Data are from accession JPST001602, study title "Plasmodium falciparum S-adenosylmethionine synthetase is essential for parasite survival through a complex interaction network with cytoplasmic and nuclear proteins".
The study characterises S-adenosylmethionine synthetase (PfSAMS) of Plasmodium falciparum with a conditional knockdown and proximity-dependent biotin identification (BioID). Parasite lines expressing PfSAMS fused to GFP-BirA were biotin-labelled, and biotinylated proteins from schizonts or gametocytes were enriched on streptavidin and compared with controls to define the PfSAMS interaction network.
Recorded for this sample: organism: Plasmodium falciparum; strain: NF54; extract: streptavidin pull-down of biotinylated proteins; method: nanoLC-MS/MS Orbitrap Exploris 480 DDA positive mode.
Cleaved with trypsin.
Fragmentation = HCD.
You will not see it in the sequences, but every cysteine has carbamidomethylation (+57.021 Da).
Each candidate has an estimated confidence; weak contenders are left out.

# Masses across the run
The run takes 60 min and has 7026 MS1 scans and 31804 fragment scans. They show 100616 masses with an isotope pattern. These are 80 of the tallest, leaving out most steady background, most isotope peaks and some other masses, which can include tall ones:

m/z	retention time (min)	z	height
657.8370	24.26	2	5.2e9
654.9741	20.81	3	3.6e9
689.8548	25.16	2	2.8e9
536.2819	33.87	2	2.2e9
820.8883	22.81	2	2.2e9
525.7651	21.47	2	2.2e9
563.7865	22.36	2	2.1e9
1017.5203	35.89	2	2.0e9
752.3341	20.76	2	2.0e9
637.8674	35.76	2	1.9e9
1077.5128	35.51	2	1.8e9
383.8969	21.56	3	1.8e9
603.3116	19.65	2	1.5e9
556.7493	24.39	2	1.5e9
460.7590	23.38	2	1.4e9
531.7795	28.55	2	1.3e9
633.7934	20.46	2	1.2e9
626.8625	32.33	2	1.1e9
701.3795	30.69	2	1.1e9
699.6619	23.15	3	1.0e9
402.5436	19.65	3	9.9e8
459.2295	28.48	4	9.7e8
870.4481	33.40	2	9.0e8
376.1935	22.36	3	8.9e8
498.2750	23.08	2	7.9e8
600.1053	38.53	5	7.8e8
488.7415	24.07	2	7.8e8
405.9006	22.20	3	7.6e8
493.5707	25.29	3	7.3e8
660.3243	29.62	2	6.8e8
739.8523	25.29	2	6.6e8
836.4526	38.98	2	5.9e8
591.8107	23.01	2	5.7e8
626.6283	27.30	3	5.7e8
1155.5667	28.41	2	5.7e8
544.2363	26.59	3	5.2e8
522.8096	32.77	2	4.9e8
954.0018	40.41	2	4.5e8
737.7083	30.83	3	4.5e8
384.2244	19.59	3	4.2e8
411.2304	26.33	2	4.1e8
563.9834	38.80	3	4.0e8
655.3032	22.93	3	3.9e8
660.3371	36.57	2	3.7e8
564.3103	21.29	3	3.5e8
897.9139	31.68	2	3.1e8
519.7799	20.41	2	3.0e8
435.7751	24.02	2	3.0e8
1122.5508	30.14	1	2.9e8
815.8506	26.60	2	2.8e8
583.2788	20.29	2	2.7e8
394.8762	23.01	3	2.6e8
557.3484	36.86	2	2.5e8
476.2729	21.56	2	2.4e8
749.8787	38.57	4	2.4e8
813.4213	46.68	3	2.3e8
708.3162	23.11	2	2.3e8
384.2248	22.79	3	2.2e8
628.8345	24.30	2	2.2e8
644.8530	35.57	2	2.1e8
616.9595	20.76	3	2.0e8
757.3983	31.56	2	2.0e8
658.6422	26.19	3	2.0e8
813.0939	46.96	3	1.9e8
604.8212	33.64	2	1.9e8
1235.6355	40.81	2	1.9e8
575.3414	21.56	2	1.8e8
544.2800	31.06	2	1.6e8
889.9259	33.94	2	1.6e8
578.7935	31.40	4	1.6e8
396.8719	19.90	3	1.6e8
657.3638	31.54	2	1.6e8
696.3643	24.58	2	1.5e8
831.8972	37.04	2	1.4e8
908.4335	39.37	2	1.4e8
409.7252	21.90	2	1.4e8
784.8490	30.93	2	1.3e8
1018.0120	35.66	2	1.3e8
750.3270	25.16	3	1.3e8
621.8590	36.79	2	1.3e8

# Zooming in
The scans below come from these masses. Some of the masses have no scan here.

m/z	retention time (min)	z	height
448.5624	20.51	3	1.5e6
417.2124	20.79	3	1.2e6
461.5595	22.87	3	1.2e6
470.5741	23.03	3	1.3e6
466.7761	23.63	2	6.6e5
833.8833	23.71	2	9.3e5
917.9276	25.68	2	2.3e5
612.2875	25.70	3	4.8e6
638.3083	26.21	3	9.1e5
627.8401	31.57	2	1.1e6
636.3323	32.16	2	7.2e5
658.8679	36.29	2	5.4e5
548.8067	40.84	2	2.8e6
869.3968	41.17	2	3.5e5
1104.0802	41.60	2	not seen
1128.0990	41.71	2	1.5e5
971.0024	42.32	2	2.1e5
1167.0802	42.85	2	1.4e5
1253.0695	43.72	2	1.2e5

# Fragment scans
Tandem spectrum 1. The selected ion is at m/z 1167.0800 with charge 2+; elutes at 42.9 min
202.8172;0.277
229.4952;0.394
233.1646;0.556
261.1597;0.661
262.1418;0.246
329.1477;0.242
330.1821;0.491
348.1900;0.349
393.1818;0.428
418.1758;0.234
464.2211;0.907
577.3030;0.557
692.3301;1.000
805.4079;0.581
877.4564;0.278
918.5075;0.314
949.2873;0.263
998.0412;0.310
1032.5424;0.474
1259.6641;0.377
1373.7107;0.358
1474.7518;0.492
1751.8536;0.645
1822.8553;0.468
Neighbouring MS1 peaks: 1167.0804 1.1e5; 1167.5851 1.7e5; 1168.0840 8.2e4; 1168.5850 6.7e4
Plausible peptides:
#1 FLSYAGGYTNNLNLIDLAMDK 0.99
Matched peaks:
262.14 y2
393.18 y3
464.22 y4
577.30 y5
692.33 y6
805.41 y7
918.51 y8
1032.54 y9
1259.66 y11
1373.71 y12
1474.75 y13
1751.85 y16
261.16 b2
348.19 b3
330.18 b3-H2O
233.16 a2

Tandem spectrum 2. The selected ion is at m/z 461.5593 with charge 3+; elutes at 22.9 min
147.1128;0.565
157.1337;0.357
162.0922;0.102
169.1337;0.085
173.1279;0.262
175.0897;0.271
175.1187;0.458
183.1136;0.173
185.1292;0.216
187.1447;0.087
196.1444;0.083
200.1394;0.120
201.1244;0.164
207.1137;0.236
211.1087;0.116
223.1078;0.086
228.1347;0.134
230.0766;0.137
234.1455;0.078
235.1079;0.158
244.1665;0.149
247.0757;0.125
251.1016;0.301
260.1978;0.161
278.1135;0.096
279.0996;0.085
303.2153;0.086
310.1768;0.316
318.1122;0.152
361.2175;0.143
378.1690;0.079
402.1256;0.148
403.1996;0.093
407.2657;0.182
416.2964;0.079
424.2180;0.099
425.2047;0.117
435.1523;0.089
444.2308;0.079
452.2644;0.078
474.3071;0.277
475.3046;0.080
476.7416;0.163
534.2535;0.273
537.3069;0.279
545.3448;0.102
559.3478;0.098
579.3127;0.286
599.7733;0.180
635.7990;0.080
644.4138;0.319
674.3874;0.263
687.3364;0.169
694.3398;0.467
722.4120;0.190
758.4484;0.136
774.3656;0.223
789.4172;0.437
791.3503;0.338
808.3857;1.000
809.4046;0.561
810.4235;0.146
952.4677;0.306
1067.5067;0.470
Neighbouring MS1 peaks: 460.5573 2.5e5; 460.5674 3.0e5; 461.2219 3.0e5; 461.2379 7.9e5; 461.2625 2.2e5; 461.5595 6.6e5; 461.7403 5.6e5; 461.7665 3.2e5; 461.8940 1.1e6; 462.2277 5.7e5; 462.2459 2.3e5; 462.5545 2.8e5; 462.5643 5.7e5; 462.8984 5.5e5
Plausible peptides:
#1 IAMDYDEELKR 0.99
Matched peaks:
175.12 y1
303.22 y2
416.30 y3
545.34 y4
674.39 y5
789.42 y6
952.47 y7
476.74 y7²⁺
1067.51 y8
534.25 y8²⁺
599.77 y9²⁺
185.13 b2
200.14 y3-NH3²⁺
157.13 a2
318.11 int. AMD

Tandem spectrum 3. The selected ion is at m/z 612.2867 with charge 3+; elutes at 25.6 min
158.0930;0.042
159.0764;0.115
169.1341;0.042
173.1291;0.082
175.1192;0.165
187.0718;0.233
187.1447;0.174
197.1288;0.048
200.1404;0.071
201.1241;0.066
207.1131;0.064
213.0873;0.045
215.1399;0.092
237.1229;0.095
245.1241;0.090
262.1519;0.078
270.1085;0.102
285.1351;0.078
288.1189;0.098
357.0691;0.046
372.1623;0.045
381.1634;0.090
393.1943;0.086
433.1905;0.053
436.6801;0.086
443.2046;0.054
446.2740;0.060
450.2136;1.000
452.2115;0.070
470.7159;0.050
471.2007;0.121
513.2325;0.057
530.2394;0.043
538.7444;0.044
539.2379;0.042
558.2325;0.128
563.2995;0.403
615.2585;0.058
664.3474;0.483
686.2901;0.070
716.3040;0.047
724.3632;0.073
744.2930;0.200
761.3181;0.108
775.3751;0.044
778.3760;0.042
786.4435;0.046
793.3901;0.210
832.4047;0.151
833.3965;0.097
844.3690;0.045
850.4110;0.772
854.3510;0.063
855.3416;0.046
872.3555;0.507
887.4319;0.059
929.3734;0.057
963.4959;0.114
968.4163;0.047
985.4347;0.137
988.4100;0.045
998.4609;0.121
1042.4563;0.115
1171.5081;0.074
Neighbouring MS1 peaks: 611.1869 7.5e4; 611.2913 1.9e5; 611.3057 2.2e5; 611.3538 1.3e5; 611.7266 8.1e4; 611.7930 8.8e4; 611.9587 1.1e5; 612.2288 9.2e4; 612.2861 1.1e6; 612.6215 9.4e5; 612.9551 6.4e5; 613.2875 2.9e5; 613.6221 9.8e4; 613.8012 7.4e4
Plausible peptides:
#1 GEFHSGEQLGETLGMSR 0.99
Matched peaks:
175.12 y1
262.15 y2
393.19 y3
450.21 y4
563.30 y5
664.35 y6
793.39 y7
850.41 y8
963.50 y9
187.07 b2
471.20 b4
558.23 b5
615.26 b6
744.29 b7
872.36 b8
436.68 b8²⁺
985.43 b9
1042.46 b10
1171.51 b11
158.09 y1-NH3
245.12 y2-NH3
433.19 y4-NH3
775.38 y7-H2O
832.40 y8-H2O
854.35 b8-H2O
968.42 b9-NH3
159.08 a2
443.20 a4
530.24 a5
716.30 a7
187.14 int. TL-CO
197.13 int. TL-H2O
215.14 int. TL
270.11 int. GET-H2O
285.14 int. FH
288.12 int. GET

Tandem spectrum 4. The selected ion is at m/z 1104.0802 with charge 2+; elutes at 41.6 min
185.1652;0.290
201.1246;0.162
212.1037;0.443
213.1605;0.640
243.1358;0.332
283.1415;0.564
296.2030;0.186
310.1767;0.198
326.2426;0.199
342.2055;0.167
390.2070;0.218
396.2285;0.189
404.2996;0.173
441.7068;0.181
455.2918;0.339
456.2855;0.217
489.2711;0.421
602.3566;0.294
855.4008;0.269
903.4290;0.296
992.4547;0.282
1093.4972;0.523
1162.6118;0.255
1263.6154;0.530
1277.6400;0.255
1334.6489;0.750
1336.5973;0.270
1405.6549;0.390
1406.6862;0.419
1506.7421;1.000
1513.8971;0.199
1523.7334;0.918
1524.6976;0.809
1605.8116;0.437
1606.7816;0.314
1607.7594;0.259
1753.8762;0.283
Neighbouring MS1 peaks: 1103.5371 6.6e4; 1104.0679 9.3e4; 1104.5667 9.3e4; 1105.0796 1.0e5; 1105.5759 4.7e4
Plausible peptides:
#1 VLLEFVTAAGITHGMDELYK 0.99
Matched peaks:
310.18 y2
855.40 y7
992.45 y8
1093.50 y9
1263.62 y11
1334.65 y12
1405.65 y13
1506.74 y14
1605.81 y15
213.16 b2
326.24 b3
455.29 b4
602.36 b5
185.17 a2
201.12 int. VT
243.14 int. LE
390.21 int. LEF
489.27 int. LEFV

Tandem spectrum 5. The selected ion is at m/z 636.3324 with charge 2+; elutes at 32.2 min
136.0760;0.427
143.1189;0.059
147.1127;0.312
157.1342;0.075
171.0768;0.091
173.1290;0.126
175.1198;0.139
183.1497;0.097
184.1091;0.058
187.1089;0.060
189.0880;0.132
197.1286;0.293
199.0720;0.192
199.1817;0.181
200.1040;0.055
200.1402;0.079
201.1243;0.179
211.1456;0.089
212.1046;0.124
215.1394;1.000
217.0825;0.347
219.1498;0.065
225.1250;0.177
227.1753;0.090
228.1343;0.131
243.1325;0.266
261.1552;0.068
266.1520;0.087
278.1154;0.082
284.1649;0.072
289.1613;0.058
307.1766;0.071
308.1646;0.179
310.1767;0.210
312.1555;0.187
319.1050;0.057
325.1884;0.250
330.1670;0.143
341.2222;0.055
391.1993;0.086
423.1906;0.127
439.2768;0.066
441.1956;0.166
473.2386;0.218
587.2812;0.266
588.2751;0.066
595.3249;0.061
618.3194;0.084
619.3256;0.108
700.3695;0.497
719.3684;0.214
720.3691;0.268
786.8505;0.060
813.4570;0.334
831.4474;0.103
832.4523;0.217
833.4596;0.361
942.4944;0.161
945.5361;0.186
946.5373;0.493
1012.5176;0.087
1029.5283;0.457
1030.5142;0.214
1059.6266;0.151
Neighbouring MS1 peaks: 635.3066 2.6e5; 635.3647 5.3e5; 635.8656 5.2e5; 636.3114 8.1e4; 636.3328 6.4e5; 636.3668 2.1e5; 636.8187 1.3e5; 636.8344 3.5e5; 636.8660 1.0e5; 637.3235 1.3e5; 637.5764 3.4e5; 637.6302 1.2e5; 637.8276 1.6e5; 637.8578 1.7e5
Plausible peptides:
#1 ELSEILNYYK 0.99
Matched peaks:
147.11 y1
310.18 y2
473.24 y3
587.28 y4
700.37 y5
813.46 y6
942.49 y7
1029.53 y8
243.13 b2
330.17 b3
225.13 b2-H2O
312.16 b3-H2O
441.20 b4-H2O
215.14 a2
173.13 int. LS-CO
189.09 int. SE-CO
199.07 int. SE-H2O
199.18 int. IL-CO
200.14 int. LN-CO
201.12 int. LS
217.08 int. SE
227.18 int. IL
228.13 int. LN
278.12 int. NY
391.20 int. LNY
136.08 Imm-Y
Probably mixed in: NPILLTSLENR [z=2] - y1 175.12, b2 212.10, y2 289.16, b3 325.19, y5 618.32, y6 719.37, y7 832.45, y8 945.54

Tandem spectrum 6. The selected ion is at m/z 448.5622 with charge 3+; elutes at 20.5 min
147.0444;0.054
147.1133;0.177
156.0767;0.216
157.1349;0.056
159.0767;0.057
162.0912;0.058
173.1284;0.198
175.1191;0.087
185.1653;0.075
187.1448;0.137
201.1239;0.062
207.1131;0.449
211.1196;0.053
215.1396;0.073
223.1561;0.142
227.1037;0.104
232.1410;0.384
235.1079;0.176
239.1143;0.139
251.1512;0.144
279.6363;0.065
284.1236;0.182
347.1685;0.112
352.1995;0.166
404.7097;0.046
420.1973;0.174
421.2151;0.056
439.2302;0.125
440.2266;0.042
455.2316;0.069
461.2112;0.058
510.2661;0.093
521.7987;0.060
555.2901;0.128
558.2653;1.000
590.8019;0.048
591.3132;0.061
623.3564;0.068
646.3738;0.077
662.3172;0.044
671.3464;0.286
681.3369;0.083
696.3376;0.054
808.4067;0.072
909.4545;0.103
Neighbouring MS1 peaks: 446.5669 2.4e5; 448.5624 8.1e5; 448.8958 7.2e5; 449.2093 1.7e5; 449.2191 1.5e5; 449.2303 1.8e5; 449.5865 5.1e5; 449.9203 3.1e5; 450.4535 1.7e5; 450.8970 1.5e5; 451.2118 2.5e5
Plausible peptides:
#1 YASITHIPNN(deam)GR 0.99
Matched peaks:
175.12 y1
232.14 y2
347.17 y3
461.21 y4
558.27 y5
279.64 y5²⁺
671.35 y6
808.41 y7
404.71 y7²⁺
909.45 y8
455.23 y8²⁺
555.29 y10²⁺
235.11 b2
207.11 a2
159.08 int. AS
173.13 int. SI-CO
187.14 int. IT-CO
201.12 int. SI
211.12 int. TH-CO
215.14 int. IT
223.16 int. HI-CO
239.11 int. TH
251.15 int. HI
352.20 int. ITH
439.23 int. SITH

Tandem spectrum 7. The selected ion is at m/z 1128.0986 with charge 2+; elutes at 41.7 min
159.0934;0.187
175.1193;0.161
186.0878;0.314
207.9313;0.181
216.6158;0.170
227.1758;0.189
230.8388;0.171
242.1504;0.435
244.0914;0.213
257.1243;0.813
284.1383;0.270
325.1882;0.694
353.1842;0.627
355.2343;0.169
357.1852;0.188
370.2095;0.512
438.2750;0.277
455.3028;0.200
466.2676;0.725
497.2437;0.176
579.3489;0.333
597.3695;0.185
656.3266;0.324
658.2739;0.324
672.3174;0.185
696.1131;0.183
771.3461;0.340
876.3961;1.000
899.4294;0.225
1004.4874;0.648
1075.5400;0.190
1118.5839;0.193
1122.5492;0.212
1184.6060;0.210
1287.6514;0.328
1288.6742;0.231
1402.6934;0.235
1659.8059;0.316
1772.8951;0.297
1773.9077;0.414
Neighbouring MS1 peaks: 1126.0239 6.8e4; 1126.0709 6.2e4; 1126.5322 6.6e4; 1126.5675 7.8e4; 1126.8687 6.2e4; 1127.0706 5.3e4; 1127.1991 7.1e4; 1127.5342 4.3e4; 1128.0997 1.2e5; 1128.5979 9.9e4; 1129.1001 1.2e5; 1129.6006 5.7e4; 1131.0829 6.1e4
Plausible peptides:
#1 QGALLLEQDGIIKPWMGGEIS 0.90
Matched peaks:
876.40 y8
1004.49 y9
1402.69 y13
1659.81 y15
1772.90 y16
186.09 b2
257.12 b3
370.21 b4
353.18 b4-NH3
466.27 b5-NH3
579.35 b6-NH3
227.18 int. LL
242.15 int. GAL
244.09 int. QD
284.14 int. PW
355.23 int. GALL
159.09 Imm-W
1773.91 y16 13C

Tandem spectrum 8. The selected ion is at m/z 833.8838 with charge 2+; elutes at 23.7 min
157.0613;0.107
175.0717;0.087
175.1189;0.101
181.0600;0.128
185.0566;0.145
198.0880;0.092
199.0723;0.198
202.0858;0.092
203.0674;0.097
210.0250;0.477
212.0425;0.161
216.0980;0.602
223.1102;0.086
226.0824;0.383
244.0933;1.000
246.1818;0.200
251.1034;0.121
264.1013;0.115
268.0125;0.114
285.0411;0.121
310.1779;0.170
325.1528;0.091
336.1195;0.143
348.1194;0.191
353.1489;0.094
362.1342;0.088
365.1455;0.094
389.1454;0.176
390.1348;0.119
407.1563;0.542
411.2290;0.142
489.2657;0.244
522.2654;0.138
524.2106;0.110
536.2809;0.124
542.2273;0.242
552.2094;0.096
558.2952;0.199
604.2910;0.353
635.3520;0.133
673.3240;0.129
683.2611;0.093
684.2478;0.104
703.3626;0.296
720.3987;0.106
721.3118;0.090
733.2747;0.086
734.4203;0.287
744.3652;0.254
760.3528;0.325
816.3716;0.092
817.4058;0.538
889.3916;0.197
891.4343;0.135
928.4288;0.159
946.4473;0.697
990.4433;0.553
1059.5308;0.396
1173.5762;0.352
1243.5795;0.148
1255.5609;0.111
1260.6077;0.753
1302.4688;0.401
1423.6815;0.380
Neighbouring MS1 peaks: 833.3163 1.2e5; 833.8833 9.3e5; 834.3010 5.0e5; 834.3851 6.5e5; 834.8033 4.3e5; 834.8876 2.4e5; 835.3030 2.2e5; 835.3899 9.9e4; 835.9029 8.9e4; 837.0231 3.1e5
Plausible peptides:
#1 NEYSNLENVDNEVK 0.99
Matched peaks:
246.18 y2
489.27 y4
604.29 y5
703.36 y6
817.41 y7
946.45 y8
1059.53 y9
1173.58 y10
1260.61 y11
1423.68 y12
244.09 b2
407.16 b3
721.31 b6
928.43 y8-H2O
1243.58 y11-NH3
226.08 b2-H2O
389.15 b3-H2O
216.10 a2
223.11 int. YS-CO
251.10 int. YS
365.15 int. YSN

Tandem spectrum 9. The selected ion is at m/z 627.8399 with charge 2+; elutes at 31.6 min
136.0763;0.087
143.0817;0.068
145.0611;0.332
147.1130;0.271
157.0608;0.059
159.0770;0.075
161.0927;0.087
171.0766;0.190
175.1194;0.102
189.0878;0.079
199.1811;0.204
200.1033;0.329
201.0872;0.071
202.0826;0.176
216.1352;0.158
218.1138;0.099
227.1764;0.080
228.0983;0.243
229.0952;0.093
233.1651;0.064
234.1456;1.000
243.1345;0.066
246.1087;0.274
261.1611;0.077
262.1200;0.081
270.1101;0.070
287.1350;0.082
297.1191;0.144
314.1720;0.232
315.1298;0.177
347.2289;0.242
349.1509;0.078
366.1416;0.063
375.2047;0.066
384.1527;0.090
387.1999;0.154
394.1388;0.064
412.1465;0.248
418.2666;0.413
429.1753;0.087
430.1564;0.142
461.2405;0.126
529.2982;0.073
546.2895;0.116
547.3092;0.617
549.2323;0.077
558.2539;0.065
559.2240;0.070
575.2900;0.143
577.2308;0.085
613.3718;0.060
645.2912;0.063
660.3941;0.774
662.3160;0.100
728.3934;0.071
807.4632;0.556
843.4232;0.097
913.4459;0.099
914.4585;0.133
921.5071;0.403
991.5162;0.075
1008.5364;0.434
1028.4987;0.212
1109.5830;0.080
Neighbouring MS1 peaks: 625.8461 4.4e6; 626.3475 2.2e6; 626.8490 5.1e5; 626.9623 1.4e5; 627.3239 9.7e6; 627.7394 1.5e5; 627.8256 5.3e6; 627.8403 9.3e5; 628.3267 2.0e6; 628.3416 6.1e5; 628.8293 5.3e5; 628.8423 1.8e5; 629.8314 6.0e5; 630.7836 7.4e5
Plausible peptides:
#1 ILNADDLIPDR 0.90
Matched peaks:
175.12 y1
387.20 y3
613.37 y5
728.39 y6
843.42 y7
914.46 y8
1028.50 y9
227.18 b2
199.18 a2

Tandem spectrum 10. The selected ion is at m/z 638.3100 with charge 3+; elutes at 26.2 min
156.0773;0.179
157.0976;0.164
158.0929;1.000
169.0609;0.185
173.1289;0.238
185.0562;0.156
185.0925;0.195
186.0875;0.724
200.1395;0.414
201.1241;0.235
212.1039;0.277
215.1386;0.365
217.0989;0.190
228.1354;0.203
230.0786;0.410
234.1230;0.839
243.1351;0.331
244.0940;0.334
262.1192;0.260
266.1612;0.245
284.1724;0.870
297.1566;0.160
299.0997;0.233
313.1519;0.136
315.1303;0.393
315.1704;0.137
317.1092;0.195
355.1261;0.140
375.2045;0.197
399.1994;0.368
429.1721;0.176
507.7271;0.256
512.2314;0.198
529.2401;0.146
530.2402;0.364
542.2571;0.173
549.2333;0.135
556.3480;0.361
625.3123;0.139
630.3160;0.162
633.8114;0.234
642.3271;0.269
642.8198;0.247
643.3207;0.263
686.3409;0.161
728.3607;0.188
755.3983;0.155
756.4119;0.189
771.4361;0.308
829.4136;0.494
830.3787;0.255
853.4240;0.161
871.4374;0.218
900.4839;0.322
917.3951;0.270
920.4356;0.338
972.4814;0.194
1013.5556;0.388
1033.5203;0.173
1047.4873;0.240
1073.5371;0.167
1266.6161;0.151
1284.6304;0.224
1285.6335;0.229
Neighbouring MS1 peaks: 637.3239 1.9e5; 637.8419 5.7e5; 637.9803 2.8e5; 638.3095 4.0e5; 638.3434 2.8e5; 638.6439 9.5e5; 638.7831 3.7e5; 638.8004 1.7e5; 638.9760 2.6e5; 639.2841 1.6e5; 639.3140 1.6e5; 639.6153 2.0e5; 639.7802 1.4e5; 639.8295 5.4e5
Plausible peptides:
#1 NAENISPNTTDLIMN(deam)HK 0.99
Matched peaks:
284.17 y2
399.20 y3
530.24 y4
643.32 y5
756.41 y6
871.44 y7
972.48 y8
1073.54 y9
1284.63 y11
642.82 y11²⁺
686.34 y12²⁺
186.09 b2
315.13 b3
429.17 b4
542.26 b5
266.16 y2-H2O
512.23 y4-H2O
853.42 y7-H2O
1266.62 y11-H2O
633.81 y11-H2O²⁺
169.06 b2-NH3
158.09 a2
313.15 int. PNT
1285.63 y11 13C

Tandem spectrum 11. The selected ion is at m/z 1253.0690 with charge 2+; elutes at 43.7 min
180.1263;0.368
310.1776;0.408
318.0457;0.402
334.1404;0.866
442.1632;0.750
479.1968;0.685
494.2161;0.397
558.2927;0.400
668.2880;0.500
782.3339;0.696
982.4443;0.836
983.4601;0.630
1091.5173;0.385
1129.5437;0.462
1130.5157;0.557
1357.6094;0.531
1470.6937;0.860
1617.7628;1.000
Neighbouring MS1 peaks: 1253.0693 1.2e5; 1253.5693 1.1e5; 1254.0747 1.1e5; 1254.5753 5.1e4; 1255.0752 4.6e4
Plausible peptides:
#1 EGFYYDIFLNNFSINNEDYK 0.90
Matched peaks:
310.18 y2
668.29 y5
782.33 y6
982.44 y8
1357.61 y11
1470.69 y12
1617.76 y13
334.14 b3
479.20 b4-H2O
1130.52 b9-H2O
442.16 int. YYD

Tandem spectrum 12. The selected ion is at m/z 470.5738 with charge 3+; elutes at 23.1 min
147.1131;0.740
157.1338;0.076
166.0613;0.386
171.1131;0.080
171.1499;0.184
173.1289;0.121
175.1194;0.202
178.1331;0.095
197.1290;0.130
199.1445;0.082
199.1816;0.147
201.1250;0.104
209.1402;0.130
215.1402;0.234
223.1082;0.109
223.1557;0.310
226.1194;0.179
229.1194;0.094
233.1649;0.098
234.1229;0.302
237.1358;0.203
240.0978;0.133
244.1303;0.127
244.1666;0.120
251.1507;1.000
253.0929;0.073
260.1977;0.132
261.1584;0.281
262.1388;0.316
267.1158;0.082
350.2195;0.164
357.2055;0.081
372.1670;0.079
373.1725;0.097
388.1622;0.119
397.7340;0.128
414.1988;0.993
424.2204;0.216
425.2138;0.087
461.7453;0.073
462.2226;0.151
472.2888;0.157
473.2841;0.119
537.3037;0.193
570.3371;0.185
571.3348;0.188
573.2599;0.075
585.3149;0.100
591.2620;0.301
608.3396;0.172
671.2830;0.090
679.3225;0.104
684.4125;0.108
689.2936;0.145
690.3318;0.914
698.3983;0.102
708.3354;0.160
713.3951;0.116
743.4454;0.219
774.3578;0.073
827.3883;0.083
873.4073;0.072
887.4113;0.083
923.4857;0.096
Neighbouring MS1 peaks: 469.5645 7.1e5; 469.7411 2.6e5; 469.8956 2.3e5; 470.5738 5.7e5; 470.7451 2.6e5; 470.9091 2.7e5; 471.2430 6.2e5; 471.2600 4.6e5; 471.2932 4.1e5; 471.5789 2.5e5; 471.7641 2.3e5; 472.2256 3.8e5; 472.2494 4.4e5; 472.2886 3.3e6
Plausible peptides:
#1 VSYHN(deam)SIALYNK 0.98
Matched peaks:
147.11 y1
261.16 y2
424.22 y3
537.30 y4
608.34 y5
923.49 y8
689.29 b6
873.41 b8
244.13 y2-NH3
671.28 b6-H2O

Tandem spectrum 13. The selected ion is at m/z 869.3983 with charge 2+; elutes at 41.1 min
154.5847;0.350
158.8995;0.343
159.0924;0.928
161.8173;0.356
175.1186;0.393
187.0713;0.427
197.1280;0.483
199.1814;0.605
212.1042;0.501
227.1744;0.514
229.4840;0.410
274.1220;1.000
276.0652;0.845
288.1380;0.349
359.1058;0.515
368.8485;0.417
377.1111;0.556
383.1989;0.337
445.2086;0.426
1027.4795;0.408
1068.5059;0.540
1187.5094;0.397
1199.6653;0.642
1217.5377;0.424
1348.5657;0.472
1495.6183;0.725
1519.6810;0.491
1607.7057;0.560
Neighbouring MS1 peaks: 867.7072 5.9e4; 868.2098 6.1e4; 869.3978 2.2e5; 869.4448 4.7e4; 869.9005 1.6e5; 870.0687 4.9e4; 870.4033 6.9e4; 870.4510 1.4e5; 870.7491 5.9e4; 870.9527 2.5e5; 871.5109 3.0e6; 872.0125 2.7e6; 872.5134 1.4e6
Plausible peptides: none found

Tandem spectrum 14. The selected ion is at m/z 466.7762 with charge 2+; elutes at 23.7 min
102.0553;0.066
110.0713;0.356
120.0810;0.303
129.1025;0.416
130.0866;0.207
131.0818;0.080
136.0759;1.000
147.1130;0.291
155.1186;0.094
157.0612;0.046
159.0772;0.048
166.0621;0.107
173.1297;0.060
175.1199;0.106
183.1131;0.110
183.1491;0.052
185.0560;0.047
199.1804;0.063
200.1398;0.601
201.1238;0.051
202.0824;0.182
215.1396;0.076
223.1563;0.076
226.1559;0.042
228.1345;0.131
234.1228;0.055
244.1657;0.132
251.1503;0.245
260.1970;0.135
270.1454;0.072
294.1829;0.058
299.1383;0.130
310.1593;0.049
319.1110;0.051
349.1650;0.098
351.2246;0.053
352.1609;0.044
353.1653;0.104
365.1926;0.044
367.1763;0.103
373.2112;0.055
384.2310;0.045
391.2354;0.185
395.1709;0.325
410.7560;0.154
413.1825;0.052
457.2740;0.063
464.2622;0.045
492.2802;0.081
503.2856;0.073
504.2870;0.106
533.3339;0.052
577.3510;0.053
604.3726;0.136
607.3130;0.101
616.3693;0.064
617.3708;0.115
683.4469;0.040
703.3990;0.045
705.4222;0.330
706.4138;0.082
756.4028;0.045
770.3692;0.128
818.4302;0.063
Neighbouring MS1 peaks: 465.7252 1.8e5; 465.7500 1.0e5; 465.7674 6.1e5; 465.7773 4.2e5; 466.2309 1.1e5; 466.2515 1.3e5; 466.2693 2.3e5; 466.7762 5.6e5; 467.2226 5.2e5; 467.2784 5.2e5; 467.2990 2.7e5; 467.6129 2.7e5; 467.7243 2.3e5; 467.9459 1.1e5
Plausible peptides:
#1 KTSIENIK 0.90
Matched peaks:
147.11 y1
260.20 y2
503.29 y4
616.37 y5
703.40 y6
129.10 y1-H2O
130.09 y1-NH3
102.06 Imm-E
Probably mixed in: YYDTPFK [z=2] - y2 294.18, y3 391.24, y4 492.28, y5 607.31, y6 770.37

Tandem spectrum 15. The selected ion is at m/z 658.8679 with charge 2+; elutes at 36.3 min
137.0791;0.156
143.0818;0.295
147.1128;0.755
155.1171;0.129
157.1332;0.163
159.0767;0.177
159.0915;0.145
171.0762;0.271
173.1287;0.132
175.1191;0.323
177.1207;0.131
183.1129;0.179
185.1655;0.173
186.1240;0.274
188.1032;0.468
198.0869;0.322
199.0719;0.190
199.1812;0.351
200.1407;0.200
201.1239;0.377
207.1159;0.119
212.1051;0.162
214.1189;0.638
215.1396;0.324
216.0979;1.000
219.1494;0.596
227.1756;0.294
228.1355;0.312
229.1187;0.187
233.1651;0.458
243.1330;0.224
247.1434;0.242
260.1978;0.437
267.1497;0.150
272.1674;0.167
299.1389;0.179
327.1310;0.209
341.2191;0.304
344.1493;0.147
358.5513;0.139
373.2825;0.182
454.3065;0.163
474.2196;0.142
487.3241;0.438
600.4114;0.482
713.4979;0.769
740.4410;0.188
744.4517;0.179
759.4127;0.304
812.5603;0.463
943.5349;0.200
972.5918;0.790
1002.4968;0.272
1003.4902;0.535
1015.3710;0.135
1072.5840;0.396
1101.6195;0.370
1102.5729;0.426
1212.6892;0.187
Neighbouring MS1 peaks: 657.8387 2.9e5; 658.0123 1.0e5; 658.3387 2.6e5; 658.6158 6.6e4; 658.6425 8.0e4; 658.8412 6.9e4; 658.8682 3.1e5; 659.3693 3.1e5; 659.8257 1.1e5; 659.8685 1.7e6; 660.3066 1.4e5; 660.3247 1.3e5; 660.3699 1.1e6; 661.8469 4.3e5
Plausible peptides:
#1 NTECVIINLIK 0.99
Matched peaks:
147.11 y1
260.20 y2
373.28 y3
487.32 y4
600.41 y5
713.50 y6
812.56 y7
972.59 y8
216.10 b2
198.09 b2-H2O
199.07 b2-NH3
327.13 b3-H2O
188.10 a2
341.22 int. IIN

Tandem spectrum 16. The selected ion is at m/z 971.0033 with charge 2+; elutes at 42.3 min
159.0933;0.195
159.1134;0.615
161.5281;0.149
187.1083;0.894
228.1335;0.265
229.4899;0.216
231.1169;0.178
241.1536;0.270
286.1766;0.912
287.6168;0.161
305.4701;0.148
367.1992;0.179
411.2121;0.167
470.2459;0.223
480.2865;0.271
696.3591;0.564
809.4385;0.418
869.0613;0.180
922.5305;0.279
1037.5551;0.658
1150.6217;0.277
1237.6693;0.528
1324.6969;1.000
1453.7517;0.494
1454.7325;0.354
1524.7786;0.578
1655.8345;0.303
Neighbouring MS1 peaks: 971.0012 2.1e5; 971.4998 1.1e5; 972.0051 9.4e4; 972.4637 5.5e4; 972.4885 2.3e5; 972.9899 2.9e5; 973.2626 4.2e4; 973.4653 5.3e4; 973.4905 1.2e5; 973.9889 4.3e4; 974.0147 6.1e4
Plausible peptides:
#1 SVVMAESSIDLLSELGYK 0.99
Matched peaks:
367.20 y3
480.29 y4
696.36 y6
809.44 y7
922.53 y8
1037.56 y9
1150.62 y10
1237.67 y11
1324.70 y12
1453.75 y13
1524.78 y14
1655.83 y15
187.11 b2
286.18 b3
470.25 b5-H2O
159.11 a2
231.12 int. VM

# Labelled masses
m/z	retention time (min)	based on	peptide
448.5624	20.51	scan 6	YASITHIPNN(deam)GR
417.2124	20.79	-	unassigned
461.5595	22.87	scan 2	IAMDYDEELKR
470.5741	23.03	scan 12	VSYHN(deam)SIALYNK
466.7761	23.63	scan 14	KTSIENIK
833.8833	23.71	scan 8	NEYSNLENVDNEVK
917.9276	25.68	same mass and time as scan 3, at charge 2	GEFHSGEQLGETLGMSR
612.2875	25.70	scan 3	GEFHSGEQLGETLGMSR
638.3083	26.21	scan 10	NAENISPNTTDLIMN(deam)HK
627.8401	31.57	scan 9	ILNADDLIPDR
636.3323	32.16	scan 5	ELSEILNYYK
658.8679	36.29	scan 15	NTECVIINLIK
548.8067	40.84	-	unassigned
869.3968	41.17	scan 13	unassigned
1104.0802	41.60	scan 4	VLLEFVTAAGITHGMDELYK
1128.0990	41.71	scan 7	QGALLLEQDGIIKPWMGGEIS
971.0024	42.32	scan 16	SVVMAESSIDLLSELGYK
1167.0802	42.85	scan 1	FLSYAGGYTNNLNLIDLAMDK
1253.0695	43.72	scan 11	EGFYYDIFLNNFSINNEDYK